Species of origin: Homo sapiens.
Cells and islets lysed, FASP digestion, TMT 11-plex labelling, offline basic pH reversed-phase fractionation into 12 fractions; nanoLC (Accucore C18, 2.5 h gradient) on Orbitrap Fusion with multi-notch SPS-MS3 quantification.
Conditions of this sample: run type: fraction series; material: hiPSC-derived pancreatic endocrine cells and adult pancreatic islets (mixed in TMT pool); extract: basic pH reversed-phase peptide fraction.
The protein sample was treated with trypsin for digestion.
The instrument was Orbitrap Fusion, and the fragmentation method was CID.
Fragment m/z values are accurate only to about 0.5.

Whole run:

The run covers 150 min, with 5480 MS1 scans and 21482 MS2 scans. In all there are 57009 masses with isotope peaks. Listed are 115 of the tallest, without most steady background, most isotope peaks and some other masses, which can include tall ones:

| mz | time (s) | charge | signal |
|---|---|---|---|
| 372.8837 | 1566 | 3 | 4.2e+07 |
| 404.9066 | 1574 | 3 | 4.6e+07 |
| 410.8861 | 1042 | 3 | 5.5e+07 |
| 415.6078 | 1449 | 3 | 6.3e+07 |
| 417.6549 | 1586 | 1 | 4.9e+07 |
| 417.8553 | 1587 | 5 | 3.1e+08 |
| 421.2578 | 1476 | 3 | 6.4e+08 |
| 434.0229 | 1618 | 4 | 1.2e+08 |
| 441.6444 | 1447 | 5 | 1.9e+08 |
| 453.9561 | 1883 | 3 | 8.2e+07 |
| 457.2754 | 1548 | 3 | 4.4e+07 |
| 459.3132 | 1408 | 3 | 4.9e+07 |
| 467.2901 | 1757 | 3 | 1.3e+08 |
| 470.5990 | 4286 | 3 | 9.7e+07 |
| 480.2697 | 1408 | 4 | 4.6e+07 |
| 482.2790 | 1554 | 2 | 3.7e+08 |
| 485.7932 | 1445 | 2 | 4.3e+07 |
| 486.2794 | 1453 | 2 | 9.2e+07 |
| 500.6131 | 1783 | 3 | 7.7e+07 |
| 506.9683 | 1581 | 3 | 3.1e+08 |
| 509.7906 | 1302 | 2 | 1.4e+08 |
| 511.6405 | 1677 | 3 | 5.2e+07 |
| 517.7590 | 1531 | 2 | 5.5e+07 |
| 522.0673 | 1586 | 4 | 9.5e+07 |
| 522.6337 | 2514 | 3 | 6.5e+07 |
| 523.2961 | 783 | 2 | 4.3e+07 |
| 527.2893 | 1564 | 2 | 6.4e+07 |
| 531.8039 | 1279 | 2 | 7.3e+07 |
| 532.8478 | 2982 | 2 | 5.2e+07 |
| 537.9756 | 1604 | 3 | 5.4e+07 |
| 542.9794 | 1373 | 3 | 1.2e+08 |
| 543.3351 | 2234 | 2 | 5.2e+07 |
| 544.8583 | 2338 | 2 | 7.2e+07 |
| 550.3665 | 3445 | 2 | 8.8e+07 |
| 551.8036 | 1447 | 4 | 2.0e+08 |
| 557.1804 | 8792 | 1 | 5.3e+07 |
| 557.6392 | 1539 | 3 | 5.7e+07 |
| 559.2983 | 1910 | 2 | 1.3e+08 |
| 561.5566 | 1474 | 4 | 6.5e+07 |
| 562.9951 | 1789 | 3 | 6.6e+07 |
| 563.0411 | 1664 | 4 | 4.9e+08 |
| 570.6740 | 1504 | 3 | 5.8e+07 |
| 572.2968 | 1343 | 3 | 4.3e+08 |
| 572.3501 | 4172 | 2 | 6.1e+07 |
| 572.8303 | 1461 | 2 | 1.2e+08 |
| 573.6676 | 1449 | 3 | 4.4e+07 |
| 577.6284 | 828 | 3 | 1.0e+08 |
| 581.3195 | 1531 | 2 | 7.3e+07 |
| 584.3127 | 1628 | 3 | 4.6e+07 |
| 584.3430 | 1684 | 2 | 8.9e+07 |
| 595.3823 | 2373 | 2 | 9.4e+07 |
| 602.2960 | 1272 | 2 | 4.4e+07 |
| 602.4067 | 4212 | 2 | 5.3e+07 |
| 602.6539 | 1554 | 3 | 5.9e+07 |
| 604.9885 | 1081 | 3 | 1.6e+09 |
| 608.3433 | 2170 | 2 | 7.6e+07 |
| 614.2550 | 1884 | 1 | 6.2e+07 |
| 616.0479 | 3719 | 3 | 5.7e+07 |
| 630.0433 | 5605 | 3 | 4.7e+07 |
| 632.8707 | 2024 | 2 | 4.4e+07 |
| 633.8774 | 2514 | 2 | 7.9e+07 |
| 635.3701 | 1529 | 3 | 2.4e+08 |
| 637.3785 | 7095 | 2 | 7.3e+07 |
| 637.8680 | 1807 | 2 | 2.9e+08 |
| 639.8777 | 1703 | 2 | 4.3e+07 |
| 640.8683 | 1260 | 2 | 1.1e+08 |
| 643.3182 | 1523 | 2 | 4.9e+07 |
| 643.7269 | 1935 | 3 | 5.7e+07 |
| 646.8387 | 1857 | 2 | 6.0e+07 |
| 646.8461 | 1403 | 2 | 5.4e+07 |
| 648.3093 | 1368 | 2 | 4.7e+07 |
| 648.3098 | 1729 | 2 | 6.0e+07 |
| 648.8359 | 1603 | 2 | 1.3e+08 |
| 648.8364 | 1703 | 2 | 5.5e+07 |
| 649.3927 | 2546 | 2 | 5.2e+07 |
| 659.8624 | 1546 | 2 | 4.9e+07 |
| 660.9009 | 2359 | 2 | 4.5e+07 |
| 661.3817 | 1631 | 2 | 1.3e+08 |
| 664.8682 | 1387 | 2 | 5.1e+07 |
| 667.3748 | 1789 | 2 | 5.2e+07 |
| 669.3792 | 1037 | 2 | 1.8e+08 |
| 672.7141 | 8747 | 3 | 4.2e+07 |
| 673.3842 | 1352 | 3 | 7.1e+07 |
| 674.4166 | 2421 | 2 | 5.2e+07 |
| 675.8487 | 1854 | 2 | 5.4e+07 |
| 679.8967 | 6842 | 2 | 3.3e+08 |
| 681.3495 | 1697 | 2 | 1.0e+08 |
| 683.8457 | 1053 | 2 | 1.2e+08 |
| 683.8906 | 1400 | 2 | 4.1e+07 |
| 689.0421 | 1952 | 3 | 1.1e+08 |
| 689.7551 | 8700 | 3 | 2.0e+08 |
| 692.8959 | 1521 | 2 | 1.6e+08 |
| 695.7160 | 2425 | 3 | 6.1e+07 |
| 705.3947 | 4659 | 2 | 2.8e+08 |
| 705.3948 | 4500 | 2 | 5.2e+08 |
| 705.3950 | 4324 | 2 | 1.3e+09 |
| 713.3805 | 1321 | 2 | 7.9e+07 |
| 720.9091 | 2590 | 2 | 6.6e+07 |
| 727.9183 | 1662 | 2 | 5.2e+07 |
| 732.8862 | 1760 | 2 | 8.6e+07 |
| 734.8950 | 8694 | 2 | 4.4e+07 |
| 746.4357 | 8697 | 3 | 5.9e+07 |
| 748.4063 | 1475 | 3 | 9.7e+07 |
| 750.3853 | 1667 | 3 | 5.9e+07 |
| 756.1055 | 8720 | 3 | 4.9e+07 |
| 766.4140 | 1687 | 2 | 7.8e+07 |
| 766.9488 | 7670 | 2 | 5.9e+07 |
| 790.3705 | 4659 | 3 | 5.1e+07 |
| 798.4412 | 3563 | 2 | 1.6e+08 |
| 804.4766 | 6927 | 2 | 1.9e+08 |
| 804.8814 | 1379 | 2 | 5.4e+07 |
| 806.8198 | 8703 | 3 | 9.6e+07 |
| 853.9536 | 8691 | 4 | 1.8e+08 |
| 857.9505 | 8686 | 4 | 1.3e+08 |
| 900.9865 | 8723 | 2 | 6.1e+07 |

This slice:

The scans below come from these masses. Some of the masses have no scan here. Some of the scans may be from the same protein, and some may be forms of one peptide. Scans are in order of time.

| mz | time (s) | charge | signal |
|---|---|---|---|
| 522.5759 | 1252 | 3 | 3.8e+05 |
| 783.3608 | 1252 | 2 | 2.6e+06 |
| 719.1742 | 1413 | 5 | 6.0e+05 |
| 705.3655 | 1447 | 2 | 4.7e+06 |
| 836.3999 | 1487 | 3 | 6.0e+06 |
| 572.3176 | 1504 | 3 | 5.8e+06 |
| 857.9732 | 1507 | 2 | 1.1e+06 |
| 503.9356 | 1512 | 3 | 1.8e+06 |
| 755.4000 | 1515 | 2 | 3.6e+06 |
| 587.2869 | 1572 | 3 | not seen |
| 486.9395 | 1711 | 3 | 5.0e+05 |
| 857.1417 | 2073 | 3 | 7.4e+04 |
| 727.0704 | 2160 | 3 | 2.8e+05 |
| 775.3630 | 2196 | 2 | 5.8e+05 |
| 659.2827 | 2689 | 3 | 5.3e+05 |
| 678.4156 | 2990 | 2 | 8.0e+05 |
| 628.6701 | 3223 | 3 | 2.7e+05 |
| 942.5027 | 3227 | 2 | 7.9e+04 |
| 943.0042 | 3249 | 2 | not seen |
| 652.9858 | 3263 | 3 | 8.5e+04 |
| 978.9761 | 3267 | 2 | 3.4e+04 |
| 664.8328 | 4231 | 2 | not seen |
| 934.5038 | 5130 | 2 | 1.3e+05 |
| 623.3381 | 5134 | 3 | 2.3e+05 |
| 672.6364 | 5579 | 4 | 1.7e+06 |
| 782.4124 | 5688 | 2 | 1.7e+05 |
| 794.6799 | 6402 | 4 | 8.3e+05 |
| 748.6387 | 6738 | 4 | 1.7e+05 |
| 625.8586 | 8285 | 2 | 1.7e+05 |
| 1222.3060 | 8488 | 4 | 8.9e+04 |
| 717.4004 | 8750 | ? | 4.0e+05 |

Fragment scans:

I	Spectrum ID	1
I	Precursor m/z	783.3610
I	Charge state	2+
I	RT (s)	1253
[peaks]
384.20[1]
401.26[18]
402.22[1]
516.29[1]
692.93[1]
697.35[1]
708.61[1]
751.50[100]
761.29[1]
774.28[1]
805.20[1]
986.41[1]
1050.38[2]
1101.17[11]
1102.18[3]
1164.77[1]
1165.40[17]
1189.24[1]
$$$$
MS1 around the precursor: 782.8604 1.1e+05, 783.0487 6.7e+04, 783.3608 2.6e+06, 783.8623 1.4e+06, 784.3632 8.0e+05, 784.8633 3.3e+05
Match: (+229.16)-M(+15.99)AALEC(+57.02)EDPER (confidence 0.90)
Fragment annotation: 401.26 y3; 402.22 y3 isotope; 761.29 b5; 1050.38 b7; 1165.40 b8

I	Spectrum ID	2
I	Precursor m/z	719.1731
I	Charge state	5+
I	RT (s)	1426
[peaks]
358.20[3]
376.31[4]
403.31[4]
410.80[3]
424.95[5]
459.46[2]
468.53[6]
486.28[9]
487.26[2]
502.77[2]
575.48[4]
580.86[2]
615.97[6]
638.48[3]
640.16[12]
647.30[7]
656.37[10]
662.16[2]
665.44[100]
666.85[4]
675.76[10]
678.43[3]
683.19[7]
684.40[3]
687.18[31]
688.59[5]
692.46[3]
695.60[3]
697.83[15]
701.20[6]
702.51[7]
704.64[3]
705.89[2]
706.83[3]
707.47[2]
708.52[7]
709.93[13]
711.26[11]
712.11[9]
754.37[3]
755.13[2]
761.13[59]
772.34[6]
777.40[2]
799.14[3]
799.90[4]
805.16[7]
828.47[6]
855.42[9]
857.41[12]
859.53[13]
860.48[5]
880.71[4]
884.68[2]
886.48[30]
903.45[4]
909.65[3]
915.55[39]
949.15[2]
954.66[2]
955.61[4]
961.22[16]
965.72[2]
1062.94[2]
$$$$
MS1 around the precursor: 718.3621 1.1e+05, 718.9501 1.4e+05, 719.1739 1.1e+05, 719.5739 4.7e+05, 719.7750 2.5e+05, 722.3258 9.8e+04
Match: (+229.16)-QQPQHSSSSN(+0.98)GVK(+229.16)MENDESAK(+229.16)EEK(+229.16) (confidence 0.75); else (+229.16)-QQPQHSSSSNGVK(+229.16)MEN(+0.98)DESAK(+229.16)EEK(+229.16) (confidence 0.05)
Fragment annotation, taking the likeliest candidate: 376.31 y1; 486.28 b2; 640.16 y7++; 656.37 b10++; 697.83 y8++; 711.26 b4; 761.13 y14+++; 857.41 y17+++; 886.48 y18+++; 915.55 y19+++; 961.22 y20+++

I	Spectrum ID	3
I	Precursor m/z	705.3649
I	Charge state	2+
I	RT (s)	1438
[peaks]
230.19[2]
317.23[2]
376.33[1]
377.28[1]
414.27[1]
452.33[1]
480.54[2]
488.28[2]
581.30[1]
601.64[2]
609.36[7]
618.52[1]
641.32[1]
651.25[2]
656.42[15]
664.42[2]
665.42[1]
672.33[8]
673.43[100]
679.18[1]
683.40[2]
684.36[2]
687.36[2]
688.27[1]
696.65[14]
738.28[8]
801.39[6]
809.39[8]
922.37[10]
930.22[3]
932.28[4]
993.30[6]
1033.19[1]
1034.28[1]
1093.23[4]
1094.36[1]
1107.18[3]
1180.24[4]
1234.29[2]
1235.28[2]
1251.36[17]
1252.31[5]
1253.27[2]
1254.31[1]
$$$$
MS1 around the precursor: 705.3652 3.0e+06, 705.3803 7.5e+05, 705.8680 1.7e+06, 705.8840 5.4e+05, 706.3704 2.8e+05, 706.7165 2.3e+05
Match: (+229.16)-SYEEALANQR (confidence 0.99)
Fragment annotation: 488.28 y4; 609.36 b3; 672.33 y6; 696.65 precursor-H2O++; 738.28 b4; 801.39 y7; 809.39 b5; 922.37 b6; 930.22 y8; 993.30 b7

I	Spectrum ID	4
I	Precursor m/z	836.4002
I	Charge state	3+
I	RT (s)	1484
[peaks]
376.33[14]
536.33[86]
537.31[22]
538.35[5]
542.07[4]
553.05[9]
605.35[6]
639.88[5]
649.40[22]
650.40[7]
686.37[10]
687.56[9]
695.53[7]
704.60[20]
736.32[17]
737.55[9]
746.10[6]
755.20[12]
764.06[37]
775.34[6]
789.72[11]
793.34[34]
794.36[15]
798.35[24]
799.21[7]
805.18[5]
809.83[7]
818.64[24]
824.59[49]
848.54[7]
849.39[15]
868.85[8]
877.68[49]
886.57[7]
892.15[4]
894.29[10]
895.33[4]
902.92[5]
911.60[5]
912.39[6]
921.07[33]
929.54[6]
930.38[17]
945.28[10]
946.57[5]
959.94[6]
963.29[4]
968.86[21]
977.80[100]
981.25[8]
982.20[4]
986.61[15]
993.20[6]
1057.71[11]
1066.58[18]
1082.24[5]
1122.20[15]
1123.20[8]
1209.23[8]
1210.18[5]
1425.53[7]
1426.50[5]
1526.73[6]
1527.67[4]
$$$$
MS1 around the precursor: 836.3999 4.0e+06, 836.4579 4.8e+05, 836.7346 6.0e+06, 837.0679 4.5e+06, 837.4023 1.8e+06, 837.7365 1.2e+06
Match: (+229.16)-TGTDSNSTESSETSTGSLC(+57.02)K(+229.16) (confidence 0.99)
Fragment annotation: 376.33 y1; 536.33 y2; 537.31 y2 isotope; 605.35 b10++; 639.88 b11-H2O++; 649.40 y3; 650.40 y3 isotope; 736.32 y4; 764.06 b13++; 775.34 y5-H2O; 793.34 y5; 794.36 y5 isotope; 798.35 b14-H2O++; 805.18 b6; 877.68 b16-H2O++; 886.57 b16++; 892.15 b7; 894.29 y6; 895.33 y6 isotope; 921.07 b17-H2O++; 930.38 b17++; 981.25 y7; 982.20 y7 isotope; 986.61 b18++; 993.20 b8; 1057.71 b19-H2O++; 1066.58 b19++; 1122.20 b9; 1123.20 b9 isotope; 1209.23 b10; 1210.18 b10 isotope; 1425.53 b12; 1426.50 b12 isotope; 1526.73 b13; 1527.67 b13 isotope

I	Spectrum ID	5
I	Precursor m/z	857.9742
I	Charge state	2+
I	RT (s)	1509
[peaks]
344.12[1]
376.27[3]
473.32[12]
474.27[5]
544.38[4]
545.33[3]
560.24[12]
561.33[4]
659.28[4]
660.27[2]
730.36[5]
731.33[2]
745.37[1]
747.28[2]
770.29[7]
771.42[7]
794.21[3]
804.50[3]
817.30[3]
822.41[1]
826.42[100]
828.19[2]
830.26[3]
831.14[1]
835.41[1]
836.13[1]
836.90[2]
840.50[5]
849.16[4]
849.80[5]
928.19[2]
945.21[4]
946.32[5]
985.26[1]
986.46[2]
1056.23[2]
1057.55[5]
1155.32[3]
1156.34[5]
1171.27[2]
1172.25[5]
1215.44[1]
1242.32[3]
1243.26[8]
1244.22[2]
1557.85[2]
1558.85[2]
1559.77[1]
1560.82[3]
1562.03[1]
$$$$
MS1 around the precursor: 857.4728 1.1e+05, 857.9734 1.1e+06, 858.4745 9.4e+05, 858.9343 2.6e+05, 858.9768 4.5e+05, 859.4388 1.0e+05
Match: (+229.16)-NTDVAQSPEAPK(+229.16) (confidence 0.99)
Fragment annotation: 376.27 y1; 473.32 y2; 544.38 y3; 560.24 b3; 561.33 b3 isotope; 659.28 b4; 660.27 b4 isotope; 730.36 b5; 731.33 b5 isotope; 770.29 y5

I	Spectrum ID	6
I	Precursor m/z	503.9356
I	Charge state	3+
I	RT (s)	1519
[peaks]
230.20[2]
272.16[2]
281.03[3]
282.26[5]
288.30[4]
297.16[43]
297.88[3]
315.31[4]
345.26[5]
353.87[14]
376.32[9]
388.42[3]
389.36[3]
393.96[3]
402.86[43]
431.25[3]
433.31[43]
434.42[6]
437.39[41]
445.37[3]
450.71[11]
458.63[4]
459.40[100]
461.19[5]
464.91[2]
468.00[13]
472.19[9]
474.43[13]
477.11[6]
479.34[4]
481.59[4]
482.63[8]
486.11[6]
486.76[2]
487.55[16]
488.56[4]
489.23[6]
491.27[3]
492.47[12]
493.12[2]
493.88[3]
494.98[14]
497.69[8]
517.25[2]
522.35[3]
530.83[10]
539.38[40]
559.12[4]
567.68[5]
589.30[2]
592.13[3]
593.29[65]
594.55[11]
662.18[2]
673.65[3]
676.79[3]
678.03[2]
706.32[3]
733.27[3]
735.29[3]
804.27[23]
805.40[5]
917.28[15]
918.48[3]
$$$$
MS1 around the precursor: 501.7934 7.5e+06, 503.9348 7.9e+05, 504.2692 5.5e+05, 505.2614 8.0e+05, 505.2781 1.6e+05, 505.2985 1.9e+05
Match: (+229.16)-C(+57.02)ATGNALC(+57.02)GK(+229.16) (confidence 0.99)
Fragment annotation: 297.16 y3++; 353.87 y4++; 376.32 y1; 389.36 y5++; 402.86 b6++; 433.31 y2; 434.42 y2 isotope; 450.71 b7-H2O++ or b7-NH3++; 459.40 b7++; 461.19 b2; 539.38 b8++; 593.29 y3; 706.32 y4; 733.27 b5; 804.27 b6; 805.40 b6 isotope; 917.28 b7

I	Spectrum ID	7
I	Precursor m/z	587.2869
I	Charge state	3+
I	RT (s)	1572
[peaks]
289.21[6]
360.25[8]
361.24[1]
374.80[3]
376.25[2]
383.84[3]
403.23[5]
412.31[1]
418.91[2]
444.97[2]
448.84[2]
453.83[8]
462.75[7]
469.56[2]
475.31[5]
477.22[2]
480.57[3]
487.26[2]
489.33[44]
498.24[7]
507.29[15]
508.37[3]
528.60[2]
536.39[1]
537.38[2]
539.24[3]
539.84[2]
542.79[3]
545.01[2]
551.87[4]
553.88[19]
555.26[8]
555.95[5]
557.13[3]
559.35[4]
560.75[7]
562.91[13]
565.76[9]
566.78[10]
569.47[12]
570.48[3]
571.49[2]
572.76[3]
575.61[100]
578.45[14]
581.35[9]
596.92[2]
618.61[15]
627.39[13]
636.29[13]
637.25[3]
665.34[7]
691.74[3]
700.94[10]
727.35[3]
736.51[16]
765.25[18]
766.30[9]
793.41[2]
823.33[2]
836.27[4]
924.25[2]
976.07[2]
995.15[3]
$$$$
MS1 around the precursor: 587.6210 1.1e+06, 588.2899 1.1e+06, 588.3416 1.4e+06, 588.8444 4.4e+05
Match: (+229.16)-YGSQTGTAEEFANR (confidence 0.99)
Fragment annotation: 289.21 y2; 360.25 y3; 361.24 y3 isotope; 418.91 y7++; 453.83 b7-H2O++; 462.75 b7++; 489.33 b8-H2O++ or y4-H2O; 507.29 y4; 508.37 y4 isotope; 553.88 b9-H2O++; 562.91 b9++; 581.35 precursor-H2O+++; 627.39 b10++; 636.29 y5; 637.25 y5 isotope; 665.34 b4; 700.94 b11++; 727.35 b12-H2O++; 736.51 b12++; 765.25 y6; 793.41 b13++

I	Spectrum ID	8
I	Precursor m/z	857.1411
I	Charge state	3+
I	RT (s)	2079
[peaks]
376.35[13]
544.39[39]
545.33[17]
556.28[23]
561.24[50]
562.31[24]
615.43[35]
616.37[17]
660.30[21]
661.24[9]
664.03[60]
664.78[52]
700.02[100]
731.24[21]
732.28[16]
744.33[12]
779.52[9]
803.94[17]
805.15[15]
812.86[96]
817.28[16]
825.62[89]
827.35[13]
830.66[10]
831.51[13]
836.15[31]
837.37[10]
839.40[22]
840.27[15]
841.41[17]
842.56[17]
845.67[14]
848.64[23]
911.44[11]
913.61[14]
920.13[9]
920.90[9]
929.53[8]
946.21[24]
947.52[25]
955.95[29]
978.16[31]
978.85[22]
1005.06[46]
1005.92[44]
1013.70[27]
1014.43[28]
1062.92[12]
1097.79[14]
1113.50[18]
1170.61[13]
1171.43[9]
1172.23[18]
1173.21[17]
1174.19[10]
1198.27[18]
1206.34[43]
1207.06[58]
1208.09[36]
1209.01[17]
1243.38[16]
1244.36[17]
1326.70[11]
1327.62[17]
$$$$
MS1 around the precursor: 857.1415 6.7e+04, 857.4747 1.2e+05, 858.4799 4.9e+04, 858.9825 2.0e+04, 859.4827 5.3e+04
Match: (+229.16)-N(+0.98)TDVAQSPEAPK(+229.16)QEAPAK(+229.16) (confidence 0.85)
Fragment annotation: 376.35 y1; 544.39 y3; 545.33 y3 isotope; 561.24 b3; 562.31 b3 isotope; 615.43 y4; 616.37 y4 isotope; 660.30 b4; 661.24 b4 isotope; 664.03 y8++; 731.24 b5; 744.33 y5; 812.86 y11++; 841.41 b6-H2O; 913.61 b13++; 920.13 y13++; 929.53 b7-NH3; 955.95 y14++; 978.16 b14++; 1005.06 y15++; 1013.70 b15++; 1062.92 y16++; 1097.79 b17++; 1113.50 y17++; 1326.70 y8

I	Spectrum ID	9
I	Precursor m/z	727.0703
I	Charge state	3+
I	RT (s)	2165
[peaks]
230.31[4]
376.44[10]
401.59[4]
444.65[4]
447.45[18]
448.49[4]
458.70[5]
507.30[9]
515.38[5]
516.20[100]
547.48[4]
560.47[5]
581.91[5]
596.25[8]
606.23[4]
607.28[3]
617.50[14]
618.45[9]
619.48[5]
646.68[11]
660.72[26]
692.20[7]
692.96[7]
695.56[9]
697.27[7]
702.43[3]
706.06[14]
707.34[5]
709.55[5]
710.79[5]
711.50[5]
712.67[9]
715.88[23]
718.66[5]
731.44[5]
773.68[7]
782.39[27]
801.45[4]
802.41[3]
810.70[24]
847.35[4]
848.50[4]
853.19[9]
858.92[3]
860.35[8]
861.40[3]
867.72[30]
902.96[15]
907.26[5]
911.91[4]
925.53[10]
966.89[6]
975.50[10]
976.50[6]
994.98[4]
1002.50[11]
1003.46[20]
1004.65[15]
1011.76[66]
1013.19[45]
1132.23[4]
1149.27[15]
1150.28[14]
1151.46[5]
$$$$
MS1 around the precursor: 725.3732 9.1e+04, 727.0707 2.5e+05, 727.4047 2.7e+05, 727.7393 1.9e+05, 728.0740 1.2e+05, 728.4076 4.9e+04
Match: (+229.16)-TLK(+229.16)NDC(+57.02)EENGLAK(+229.16) (confidence 0.99)
Fragment annotation: 376.44 y1; 447.45 y2; 448.49 y2 isotope; 516.20 b5++; 560.47 y3; 617.50 y4; 660.72 b7++; 715.88 b8-H2O++; 731.44 y5; 782.39 b9++; 810.70 b10++; 860.35 y6 or y11-NH3++; 902.96 b12++

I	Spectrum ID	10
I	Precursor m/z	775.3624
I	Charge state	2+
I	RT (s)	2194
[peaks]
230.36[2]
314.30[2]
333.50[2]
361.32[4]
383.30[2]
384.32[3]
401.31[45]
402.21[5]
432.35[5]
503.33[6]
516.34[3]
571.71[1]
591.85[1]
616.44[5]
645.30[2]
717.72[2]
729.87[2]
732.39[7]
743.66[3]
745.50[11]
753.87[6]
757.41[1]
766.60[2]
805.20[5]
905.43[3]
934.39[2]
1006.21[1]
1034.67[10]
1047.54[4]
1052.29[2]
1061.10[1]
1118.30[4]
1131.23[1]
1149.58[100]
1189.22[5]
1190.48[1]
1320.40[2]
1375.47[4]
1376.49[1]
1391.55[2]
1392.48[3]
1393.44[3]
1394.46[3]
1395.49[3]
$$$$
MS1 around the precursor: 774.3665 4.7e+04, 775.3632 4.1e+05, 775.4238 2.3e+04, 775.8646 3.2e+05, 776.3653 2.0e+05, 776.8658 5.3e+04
Against scan 1, the neutral mass is about 16.00 Da lighter. Shared peaks include that scan's y3. Moved by the same mass: that scan's b5 to 745.50, b7 to 1034.67, b8 to 1149.58.
Match: (+229.16)-MAALEC(+57.02)EDPER (confidence 0.99)
Fragment annotation: 361.32 b1; 383.30 y3-H2O; 384.32 y3-NH3; 401.31 y3; 402.21 y3 isotope; 432.35 b2; 503.33 b3; 516.34 y4; 616.44 b4; 745.50 b5; 905.43 b6; 934.39 y7; 1034.67 b7; 1047.54 y8; 1149.58 b8

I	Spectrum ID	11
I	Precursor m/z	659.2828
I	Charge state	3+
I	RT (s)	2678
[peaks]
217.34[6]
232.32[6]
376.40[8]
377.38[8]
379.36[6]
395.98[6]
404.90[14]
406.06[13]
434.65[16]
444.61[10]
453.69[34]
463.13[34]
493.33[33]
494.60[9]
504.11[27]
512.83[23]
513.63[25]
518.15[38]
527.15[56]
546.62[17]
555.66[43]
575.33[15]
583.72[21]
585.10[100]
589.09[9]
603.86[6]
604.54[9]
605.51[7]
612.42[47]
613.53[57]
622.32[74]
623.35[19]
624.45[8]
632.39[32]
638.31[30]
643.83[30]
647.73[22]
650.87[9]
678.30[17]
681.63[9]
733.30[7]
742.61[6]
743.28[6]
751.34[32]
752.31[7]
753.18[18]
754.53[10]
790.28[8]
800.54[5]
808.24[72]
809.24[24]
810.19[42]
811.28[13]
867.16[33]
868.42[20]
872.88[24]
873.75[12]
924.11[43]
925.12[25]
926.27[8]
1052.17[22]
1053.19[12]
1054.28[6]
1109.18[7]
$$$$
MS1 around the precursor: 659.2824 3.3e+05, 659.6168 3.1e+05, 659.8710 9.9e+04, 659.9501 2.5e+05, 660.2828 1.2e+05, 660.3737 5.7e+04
Match: (+229.16)-M(+15.99)GGMEGPFGGGMENM(+15.99)GR (confidence 0.65); else (+229.16)-MGGM(+15.99)EGPFGGGMENM(+15.99)GR (confidence 0.30)
Fragment annotation, taking the likeliest candidate: 434.65 y8++; 463.13 a3 or y9++; 493.33 y4; 527.15 b8++ or y10-H2O++; 555.66 b9++; 583.72 b10++; 585.10 y11++; 612.42 b11++; 613.53 y12++; 622.32 y5 or b4; 743.28 y14++; 751.34 b5; 752.31 b5 isotope; 753.18 y6; 790.28 b6-H2O or b14-H2O++; 800.54 y16++; 808.24 b6; 809.24 b6 isotope; 810.19 y7; 811.28 y7 isotope; 867.16 y8; 872.88 b15++; 924.11 y9; 925.12 y9 isotope; 1109.18 b9

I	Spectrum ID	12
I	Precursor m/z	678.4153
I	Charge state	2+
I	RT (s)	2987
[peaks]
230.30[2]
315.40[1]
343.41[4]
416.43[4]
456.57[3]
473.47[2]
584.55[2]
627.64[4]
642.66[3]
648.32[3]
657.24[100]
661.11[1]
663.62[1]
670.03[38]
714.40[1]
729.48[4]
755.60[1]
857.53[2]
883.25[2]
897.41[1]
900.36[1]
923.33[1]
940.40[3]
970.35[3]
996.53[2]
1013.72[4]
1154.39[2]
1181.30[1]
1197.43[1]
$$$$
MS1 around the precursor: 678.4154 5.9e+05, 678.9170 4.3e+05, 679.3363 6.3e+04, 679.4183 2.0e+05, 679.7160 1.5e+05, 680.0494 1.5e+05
Match: (+229.16)-LENQLLLQR (confidence 0.70)
Fragment annotation: 315.40 a1; 343.41 b1; 416.43 y3; 642.66 y5; 1013.72 y8

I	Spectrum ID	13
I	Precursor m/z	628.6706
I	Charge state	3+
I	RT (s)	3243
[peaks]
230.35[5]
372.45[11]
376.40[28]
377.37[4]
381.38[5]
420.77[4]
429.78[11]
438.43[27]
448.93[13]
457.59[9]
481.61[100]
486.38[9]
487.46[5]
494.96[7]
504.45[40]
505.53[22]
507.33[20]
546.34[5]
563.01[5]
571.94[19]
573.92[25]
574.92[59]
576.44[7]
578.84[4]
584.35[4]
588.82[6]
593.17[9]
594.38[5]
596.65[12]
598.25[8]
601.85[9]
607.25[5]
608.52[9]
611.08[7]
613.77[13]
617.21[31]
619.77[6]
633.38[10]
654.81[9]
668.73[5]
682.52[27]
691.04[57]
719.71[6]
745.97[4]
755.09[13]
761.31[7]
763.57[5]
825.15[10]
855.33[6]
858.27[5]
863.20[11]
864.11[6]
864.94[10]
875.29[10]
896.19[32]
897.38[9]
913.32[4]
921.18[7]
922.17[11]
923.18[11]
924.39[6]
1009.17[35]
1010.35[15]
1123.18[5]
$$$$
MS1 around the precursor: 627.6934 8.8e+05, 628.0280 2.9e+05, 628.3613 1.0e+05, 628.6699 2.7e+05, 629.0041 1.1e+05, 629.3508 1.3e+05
Match: (+229.16)-VM(+15.99)SDFAINQEQK(+229.16) (confidence 0.99)
Fragment annotation: 376.40 y1; 377.37 y1 isotope; 381.38 y4++; 438.43 y5++; 448.93 b6++; 494.96 y6++; 504.45 y2; 617.21 b9-H2O++; 633.38 y3; 691.04 b10++; 745.97 b11-H2O++; 755.09 b11++; 761.31 y4; 875.29 y5; 896.19 b6; 897.38 b6 isotope

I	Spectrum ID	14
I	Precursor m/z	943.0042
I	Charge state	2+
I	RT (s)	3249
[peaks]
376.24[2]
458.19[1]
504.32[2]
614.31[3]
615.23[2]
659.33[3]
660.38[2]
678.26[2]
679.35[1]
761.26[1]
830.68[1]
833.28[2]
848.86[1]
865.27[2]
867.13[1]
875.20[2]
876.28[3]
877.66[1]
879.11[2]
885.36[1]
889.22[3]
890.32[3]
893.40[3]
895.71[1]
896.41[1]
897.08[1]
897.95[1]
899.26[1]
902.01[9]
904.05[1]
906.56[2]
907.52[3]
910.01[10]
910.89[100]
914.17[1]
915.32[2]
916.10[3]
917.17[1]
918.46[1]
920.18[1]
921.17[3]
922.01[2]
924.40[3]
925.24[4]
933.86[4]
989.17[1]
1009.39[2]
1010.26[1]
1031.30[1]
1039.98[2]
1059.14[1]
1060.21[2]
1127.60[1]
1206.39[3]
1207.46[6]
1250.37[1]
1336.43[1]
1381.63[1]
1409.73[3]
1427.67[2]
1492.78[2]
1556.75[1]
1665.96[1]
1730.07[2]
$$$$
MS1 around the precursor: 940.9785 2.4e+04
Match: (+229.16)-VM(+15.99)SDFAIN(+0.98)QEQK(+229.16) (confidence 0.60); else (+229.16)-VM(+15.99)SDFAINQEQK(+229.16) via the M+1 peak (confidence 0.05); else (+229.16)-VM(+15.99)SDFAINQ(+0.98)EQK(+229.16) (confidence 0.05)
Fragment annotation, taking the likeliest candidate: 678.26 b4; 876.28 y5; 933.86 precursor-H2O++; 1207.46 y8; 1409.73 y10

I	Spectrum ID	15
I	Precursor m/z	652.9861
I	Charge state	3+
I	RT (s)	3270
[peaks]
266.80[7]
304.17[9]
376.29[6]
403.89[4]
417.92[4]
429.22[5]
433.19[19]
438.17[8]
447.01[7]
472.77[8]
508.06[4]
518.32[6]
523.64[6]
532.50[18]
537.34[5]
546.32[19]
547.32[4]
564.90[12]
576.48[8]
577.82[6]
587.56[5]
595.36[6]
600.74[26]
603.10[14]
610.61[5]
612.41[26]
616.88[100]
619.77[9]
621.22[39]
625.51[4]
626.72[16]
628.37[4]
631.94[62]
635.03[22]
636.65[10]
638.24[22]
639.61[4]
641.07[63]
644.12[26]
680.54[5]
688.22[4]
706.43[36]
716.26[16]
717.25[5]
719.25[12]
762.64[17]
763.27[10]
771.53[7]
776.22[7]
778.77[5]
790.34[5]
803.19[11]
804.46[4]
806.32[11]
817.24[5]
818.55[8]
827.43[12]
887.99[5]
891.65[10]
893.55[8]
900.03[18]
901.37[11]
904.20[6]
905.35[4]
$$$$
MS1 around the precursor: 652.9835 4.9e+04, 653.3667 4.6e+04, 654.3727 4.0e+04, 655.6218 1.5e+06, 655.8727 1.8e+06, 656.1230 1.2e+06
Match: (+229.16)-DSSSLSSC(+57.02)TSGILEER (confidence 0.99)
Fragment annotation: 304.17 y2; 433.19 y3; 546.32 y4; 547.32 y4 isotope; 612.41 b10-H2O++; 619.77 y11++; 621.22 b10++; 641.07 b11-H2O++; 706.43 b12++; 716.26 y6; 717.25 y6 isotope; 719.25 b5; 763.27 y14++ or b13++; 803.19 y7; 806.32 b6; 827.43 b14++; 893.55 b7

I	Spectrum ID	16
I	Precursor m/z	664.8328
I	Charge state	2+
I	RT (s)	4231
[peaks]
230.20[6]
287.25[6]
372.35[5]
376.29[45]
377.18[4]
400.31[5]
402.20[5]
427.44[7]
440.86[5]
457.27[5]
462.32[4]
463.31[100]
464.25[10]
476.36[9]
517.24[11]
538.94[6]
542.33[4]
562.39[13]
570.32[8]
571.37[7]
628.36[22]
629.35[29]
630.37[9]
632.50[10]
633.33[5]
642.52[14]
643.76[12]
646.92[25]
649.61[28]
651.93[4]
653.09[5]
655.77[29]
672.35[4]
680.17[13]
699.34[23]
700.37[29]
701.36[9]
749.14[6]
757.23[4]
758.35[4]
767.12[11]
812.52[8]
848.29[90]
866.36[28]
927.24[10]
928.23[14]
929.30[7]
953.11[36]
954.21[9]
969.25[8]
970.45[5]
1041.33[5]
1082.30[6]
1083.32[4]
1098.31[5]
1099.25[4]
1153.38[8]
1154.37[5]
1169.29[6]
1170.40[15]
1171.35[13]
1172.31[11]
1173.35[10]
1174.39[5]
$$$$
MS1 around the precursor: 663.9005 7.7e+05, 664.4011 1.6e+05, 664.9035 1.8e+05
Match: (+42.01)-MEVDYSVSK(+229.16) (confidence 0.99)
Fragment annotation: 376.29 y1; 377.18 y1 isotope; 402.20 b3; 463.31 y2; 464.25 y2 isotope; 517.24 b4; 562.39 y3; 655.77 precursor-H2O++; 680.17 b5; 812.52 y5; 848.29 b7-H2O; 866.36 b7

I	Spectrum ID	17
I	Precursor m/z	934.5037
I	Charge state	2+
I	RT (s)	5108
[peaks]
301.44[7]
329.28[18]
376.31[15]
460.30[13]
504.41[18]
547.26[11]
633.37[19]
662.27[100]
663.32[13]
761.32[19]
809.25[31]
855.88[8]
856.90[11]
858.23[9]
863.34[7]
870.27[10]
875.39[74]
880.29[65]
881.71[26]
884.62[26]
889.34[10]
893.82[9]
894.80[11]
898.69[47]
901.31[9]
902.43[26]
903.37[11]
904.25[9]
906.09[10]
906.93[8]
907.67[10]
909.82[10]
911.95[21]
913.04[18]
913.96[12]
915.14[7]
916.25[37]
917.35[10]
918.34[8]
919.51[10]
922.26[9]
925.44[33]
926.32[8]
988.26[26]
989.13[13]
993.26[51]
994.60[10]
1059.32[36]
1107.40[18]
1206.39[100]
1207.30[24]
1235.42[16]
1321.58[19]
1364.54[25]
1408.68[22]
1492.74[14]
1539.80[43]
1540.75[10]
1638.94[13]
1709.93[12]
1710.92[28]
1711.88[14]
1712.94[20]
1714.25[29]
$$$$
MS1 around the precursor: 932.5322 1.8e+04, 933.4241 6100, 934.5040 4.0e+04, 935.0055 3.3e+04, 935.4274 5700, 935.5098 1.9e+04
Compared with scan 13, the neutral mass is about 16.00 Da lighter. Recurring here: that scan's y1, y2, y3, y4 and y5. Shifted by that mass: that scan's b6 to 880.29.
Match: (+229.16)-VMSDFAINQEQK(+229.16) (confidence 0.99)
Fragment annotation: 329.28 b1; 376.31 y1; 460.30 b2; 504.41 y2; 547.26 b3; 633.37 y3; 662.27 b4; 663.32 b4 isotope; 761.32 y4; 809.25 b5; 863.34 b6-NH3; 875.39 y5; 880.29 b6; 925.44 precursor-H2O++; 988.26 y6; 989.13 y6 isotope; 993.26 b7; 1059.32 y7; 1107.40 b8; 1206.39 y8; 1207.30 y8 isotope; 1235.42 b9; 1321.58 y9; 1364.54 b10; 1408.68 y10; 1492.74 b11; 1539.80 y11; 1540.75 y11 isotope

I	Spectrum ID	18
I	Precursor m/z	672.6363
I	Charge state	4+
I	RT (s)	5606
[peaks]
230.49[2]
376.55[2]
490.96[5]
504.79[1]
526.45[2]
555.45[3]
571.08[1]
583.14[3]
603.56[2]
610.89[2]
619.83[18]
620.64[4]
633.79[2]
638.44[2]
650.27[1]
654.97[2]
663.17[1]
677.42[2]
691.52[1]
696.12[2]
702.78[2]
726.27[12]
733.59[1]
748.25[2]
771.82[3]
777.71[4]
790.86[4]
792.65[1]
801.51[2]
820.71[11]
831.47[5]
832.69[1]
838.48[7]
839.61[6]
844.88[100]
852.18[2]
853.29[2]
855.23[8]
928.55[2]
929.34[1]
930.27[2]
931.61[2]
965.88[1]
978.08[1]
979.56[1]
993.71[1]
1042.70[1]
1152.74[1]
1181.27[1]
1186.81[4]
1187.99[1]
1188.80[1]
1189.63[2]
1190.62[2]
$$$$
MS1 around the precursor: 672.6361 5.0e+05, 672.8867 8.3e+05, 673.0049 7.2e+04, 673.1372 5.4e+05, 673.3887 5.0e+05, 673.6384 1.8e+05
Match: (+229.16)-GC(+57.02)GVVEFK(+229.16)DEEFVK(+229.16)K(+229.16) (confidence 0.99)
Fragment annotation: 603.56 b4; 619.83 y9+++ or y6++; 726.27 b9++; 831.47 b6; 855.23 b11++

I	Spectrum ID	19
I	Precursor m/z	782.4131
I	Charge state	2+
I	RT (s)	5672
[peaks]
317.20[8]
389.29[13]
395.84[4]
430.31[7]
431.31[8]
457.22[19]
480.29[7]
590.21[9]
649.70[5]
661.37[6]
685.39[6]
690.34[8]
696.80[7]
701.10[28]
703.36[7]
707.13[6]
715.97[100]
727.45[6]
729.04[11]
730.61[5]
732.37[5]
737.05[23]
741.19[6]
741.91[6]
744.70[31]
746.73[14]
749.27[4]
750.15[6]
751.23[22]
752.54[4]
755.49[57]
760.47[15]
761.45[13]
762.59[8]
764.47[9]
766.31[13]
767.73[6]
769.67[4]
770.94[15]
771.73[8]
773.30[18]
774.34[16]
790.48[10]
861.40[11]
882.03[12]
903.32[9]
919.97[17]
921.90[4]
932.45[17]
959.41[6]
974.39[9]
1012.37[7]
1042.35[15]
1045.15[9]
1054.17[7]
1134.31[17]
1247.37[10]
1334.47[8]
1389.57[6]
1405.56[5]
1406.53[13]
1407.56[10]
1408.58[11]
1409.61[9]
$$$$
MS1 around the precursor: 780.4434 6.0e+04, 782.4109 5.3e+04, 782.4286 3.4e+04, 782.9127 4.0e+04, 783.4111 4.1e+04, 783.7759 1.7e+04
Match: (+229.16)-SIC(+57.02)AEAALC(+57.02)ALR (confidence 0.99)
Fragment annotation: 317.20 b1; 430.31 b2; 590.21 b3; 661.37 b4; 685.39 y6-H2O; 703.36 y6; 773.30 precursor-H2O++; 790.48 b5; 861.40 b6; 903.32 y8; 932.45 b7; 974.39 y9; 1134.31 y10; 1247.37 y11; 1389.57 b11

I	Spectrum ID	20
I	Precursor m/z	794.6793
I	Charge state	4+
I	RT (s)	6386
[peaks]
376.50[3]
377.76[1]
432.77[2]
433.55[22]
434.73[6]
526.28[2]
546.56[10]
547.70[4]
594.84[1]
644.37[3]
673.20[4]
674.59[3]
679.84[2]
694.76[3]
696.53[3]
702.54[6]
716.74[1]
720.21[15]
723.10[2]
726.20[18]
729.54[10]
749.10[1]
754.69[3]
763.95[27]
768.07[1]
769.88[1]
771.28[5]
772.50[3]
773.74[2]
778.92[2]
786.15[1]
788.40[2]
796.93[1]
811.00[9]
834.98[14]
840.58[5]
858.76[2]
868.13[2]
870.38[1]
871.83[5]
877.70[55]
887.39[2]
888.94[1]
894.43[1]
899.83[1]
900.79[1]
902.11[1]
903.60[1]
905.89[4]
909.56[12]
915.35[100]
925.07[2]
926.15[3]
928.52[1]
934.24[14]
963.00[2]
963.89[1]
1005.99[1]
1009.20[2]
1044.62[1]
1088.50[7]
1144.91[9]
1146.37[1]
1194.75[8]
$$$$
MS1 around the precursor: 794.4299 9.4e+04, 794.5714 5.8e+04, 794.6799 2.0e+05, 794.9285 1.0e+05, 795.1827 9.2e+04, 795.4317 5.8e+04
Match: (+229.16)-IR(+0.98)YESGDHVAVYPANDSALVNQLGK(+229.16) (confidence 0.55); else (+229.16)-IRYESGDHVAVYPAN(+0.98)DSALVNQLGK(+229.16) (confidence 0.10); else (+229.16)-IRYESGDHVAVYPANDSALVNQLGK(+229.16) via the M+1 peak (confidence 0.05)
Fragment annotation, taking the likeliest candidate: 376.50 y1; 433.55 y2; 434.73 y2 isotope; 546.56 y3; 547.70 y3 isotope; 674.59 y4; 694.76 y11++; 726.20 b18+++; 729.54 b11++; 763.95 b19+++; 811.00 b12++; 834.98 b21+++; 877.70 b22+++; 909.56 y15++ or b23-H2O+++; 915.35 b23+++; 1194.75 b20++

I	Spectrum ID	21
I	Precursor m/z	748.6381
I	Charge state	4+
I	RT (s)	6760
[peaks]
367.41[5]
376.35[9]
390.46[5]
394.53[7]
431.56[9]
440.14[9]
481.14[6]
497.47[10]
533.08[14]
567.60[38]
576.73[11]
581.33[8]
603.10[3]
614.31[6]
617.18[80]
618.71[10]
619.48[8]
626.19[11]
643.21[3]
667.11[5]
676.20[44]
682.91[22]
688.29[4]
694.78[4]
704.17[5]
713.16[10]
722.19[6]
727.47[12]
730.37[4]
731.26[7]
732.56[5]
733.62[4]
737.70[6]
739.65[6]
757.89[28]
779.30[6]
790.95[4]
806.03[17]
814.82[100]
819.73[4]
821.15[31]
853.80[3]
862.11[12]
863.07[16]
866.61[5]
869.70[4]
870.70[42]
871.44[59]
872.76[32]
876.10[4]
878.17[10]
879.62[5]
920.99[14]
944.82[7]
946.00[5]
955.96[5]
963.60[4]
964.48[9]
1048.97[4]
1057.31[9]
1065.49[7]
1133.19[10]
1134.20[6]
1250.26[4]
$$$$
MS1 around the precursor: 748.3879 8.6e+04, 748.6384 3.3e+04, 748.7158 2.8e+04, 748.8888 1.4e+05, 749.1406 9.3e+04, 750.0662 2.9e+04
Match: (+229.16)-NFQC(+57.02)VDASVLNYDC(+57.02)DVQ(+0.98)K(+229.16)K(+229.16) (confidence 0.80); else (+229.16)-N(+0.98)FQC(+57.02)VDASVLNYDC(+57.02)DVQK(+229.16)K(+229.16) (confidence 0.05); else (+229.16)-NFQC(+57.02)VDASVLN(+0.98)YDC(+57.02)DVQK(+229.16)K(+229.16) (confidence 0.05)
Fragment annotation, taking the likeliest candidate: 431.56 y3++; 481.14 y4++; 618.71 y6++; 626.19 b9++; 676.20 y7++; 757.89 y8++; 779.30 b4; 814.82 y9++; 821.15 b12++; 862.11 y3 or y10-H2O++; 871.44 y10++; 878.17 b5 or b13++; 920.99 y11++; 964.48 y12++; 1057.31 y14++; 1065.49 b16++; 1133.19 b8-H2O; 1134.20 b8-H2O isotope; 1250.26 b9

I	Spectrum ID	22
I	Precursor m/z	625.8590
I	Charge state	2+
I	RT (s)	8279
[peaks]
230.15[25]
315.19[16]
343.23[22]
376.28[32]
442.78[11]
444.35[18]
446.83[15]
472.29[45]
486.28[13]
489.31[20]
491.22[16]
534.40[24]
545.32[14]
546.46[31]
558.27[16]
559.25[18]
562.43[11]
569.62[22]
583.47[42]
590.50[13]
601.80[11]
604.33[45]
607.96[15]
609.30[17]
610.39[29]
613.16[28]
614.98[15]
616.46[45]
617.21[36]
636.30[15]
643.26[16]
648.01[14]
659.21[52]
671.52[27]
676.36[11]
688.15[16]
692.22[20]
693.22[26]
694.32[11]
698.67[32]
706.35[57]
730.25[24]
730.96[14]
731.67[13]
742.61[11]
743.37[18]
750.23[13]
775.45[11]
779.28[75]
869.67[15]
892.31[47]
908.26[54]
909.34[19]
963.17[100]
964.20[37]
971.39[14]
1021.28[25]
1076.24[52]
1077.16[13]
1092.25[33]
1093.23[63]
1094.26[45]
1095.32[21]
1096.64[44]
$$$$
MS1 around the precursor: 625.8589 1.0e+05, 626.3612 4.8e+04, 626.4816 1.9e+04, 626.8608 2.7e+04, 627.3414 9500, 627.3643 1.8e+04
Match: (+229.16)-LESFWALR (confidence 0.99)
Fragment annotation: 315.19 a1; 343.23 b1; 444.35 a2; 472.29 b2; 545.32 y4; 559.25 b3; 616.46 precursor-H2O++; 688.15 b4-H2O; 692.22 y5; 706.35 b4; 779.28 y6; 892.31 b5; 908.26 y7; 909.34 y7 isotope; 963.17 b6; 964.20 b6 isotope

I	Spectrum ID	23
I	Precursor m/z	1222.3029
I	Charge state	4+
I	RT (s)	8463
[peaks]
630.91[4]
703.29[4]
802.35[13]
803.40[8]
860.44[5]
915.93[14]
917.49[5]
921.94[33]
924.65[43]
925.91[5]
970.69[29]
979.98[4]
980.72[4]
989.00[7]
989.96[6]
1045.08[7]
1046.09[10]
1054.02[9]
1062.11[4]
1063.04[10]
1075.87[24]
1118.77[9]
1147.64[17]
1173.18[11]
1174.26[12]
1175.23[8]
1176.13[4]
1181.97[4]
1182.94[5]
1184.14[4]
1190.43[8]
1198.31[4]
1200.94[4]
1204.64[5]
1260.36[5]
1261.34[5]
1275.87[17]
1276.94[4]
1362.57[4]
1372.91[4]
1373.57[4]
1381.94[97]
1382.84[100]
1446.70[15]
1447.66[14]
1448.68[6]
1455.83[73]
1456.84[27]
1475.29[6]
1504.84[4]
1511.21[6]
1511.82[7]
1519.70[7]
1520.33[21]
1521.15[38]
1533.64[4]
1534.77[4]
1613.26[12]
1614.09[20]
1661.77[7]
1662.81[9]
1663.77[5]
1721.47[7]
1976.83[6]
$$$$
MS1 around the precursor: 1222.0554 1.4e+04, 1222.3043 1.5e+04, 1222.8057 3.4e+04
Match: (+229.16)-YFYVNEQSGESQWEFPDGEEEEEESQAQEN(+0.98)RDETLAK(+229.16) (confidence 0.65); else (+229.16)-YFYVNEQSGESQWEFPDGEEEEEESQAQ(+0.98)ENRDETLAK(+229.16) (confidence 0.20); else (+229.16)-YFYVNEQSGESQWEFPDGEEEEEESQ(+0.98)AQENRDETLAK(+229.16) (confidence 0.10)
Fragment annotation, taking the likeliest candidate: 703.29 b3; 802.35 b4; 803.40 b4 isotope; 860.44 y13++; 921.94 y22+++; 924.65 b13++ or y14++; 1054.02 y16++; 1075.87 y25+++; 1118.77 y26+++ or y17++; 1147.64 y27+++; 1174.26 y18-H2O++; 1182.94 y18++; 1260.36 b8; 1261.34 b8 isotope; 1275.87 y20++; 1381.94 y22++; 1455.83 y23++; 1504.84 y11; 1519.70 b23++; 1520.33 y24++; 1533.64 b11; 1534.77 b11 isotope; 1613.26 y25++; 1661.77 b12; 1662.81 b12 isotope; 1976.83 b14

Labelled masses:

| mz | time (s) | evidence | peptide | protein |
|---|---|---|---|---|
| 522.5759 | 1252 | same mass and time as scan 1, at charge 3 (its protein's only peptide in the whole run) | (+229.16)-M(+15.99)AALEC(+57.02)EDPER | LENG8 (rests on one peptide) |
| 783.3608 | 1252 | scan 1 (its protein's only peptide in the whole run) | (+229.16)-M(+15.99)AALEC(+57.02)EDPER | LENG8 (rests on one peptide) |
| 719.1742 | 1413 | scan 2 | (+229.16)-QQPQHSSSSN(+0.98)GVK(+229.16)MENDESAK(+229.16)EEK(+229.16) (uncertain) | MYEF2, if the peptide is right |
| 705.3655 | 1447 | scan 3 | (+229.16)-SYEEALANQR | RRBP1 |
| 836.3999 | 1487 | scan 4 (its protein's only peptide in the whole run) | (+229.16)-TGTDSNSTESSETSTGSLC(+57.02)K(+229.16) | FNBP4 (rests on one peptide) |
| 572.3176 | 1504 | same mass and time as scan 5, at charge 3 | (+229.16)-NTDVAQSPEAPK(+229.16) | RRBP1 |
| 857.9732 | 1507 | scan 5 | (+229.16)-NTDVAQSPEAPK(+229.16) | RRBP1 |
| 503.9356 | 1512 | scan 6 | (+229.16)-C(+57.02)ATGNALC(+57.02)GK(+229.16) | ADAM9 |
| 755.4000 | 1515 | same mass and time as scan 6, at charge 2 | (+229.16)-C(+57.02)ATGNALC(+57.02)GK(+229.16) | ADAM9 |
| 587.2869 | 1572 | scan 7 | (+229.16)-YGSQTGTAEEFANR | POR |
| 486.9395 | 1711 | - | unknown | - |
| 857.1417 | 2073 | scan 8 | (+229.16)-N(+0.98)TDVAQSPEAPK(+229.16)QEAPAK(+229.16) | RRBP1 |
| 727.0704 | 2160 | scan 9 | (+229.16)-TLK(+229.16)NDC(+57.02)EENGLAK(+229.16) | HTATSF1 |
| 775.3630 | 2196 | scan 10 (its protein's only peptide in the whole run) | (+229.16)-MAALEC(+57.02)EDPER | LENG8 (rests on one peptide) |
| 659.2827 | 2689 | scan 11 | (+229.16)-M(+15.99)GGMEGPFGGGMENM(+15.99)GR (site uncertain) | HNRNPM |
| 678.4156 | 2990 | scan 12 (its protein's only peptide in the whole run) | (+229.16)-LENQLLLQR (uncertain) | ANGPT4, if the peptide is right (rests on one peptide) |
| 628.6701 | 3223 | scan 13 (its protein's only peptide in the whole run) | (+229.16)-VM(+15.99)SDFAINQEQK(+229.16) | PTCD3 (rests on one peptide) |
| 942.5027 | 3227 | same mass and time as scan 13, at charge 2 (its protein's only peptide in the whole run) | (+229.16)-VM(+15.99)SDFAINQEQK(+229.16) | PTCD3 (rests on one peptide) |
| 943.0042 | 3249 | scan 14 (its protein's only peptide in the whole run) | (+229.16)-VM(+15.99)SDFAIN(+0.98)QEQK(+229.16) (uncertain) | PTCD3, if the peptide is right (rests on one peptide) |
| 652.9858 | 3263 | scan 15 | (+229.16)-DSSSLSSC(+57.02)TSGILEER | CDC42EP4 |
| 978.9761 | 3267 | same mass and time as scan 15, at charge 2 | (+229.16)-DSSSLSSC(+57.02)TSGILEER | CDC42EP4 |
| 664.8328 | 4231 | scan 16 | (+42.01)-MEVDYSVSK(+229.16) | IGF2BP2 |
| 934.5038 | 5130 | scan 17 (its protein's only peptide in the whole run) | (+229.16)-VMSDFAINQEQK(+229.16) | PTCD3 (rests on one peptide) |
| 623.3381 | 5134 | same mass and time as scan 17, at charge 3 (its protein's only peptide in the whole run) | (+229.16)-VMSDFAINQEQK(+229.16) | PTCD3 (rests on one peptide) |
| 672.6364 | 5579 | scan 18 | (+229.16)-GC(+57.02)GVVEFK(+229.16)DEEFVK(+229.16)K(+229.16) | MYEF2 |
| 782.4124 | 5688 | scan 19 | (+229.16)-SIC(+57.02)AEAALC(+57.02)ALR | ATAD2 |
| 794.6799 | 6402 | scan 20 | (+229.16)-IR(+0.98)YESGDHVAVYPANDSALVNQLGK(+229.16) (uncertain) | POR, if the peptide is right |
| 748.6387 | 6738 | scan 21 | (+229.16)-NFQC(+57.02)VDASVLNYDC(+57.02)DVQ(+0.98)K(+229.16)K(+229.16) (site uncertain) | ADAM9 |
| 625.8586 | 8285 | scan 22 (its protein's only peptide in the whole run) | (+229.16)-LESFWALR | STK11IP (rests on one peptide) |
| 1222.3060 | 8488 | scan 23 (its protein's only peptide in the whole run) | (+229.16)-YFYVNEQSGESQWEFPDGEEEEEESQAQEN(+0.98)RDETLAK(+229.16) (site uncertain) | FNBP4 (rests on one peptide) |
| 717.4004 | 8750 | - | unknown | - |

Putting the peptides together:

- Scans 3, 5 and 8: 3 peptides of Ribosome-binding protein 1 (RRBP1, Q9P2E9). These scans cover residues 37-46 and 609-626 of its 1410 residues.
- Scans 4 and 23: 2 peptides of Formin-binding protein 4 (FNBP4, Q8N3X1). These scans cover residues 612-648 and 655-674 of its 1017 residues.
- Scans 6 and 21: 2 peptides of Disintegrin and metalloproteinase domain-containing protein 9 (ADAM9, Q13443). These scans cover residues 563-572 and 631-649 of its 819 residues.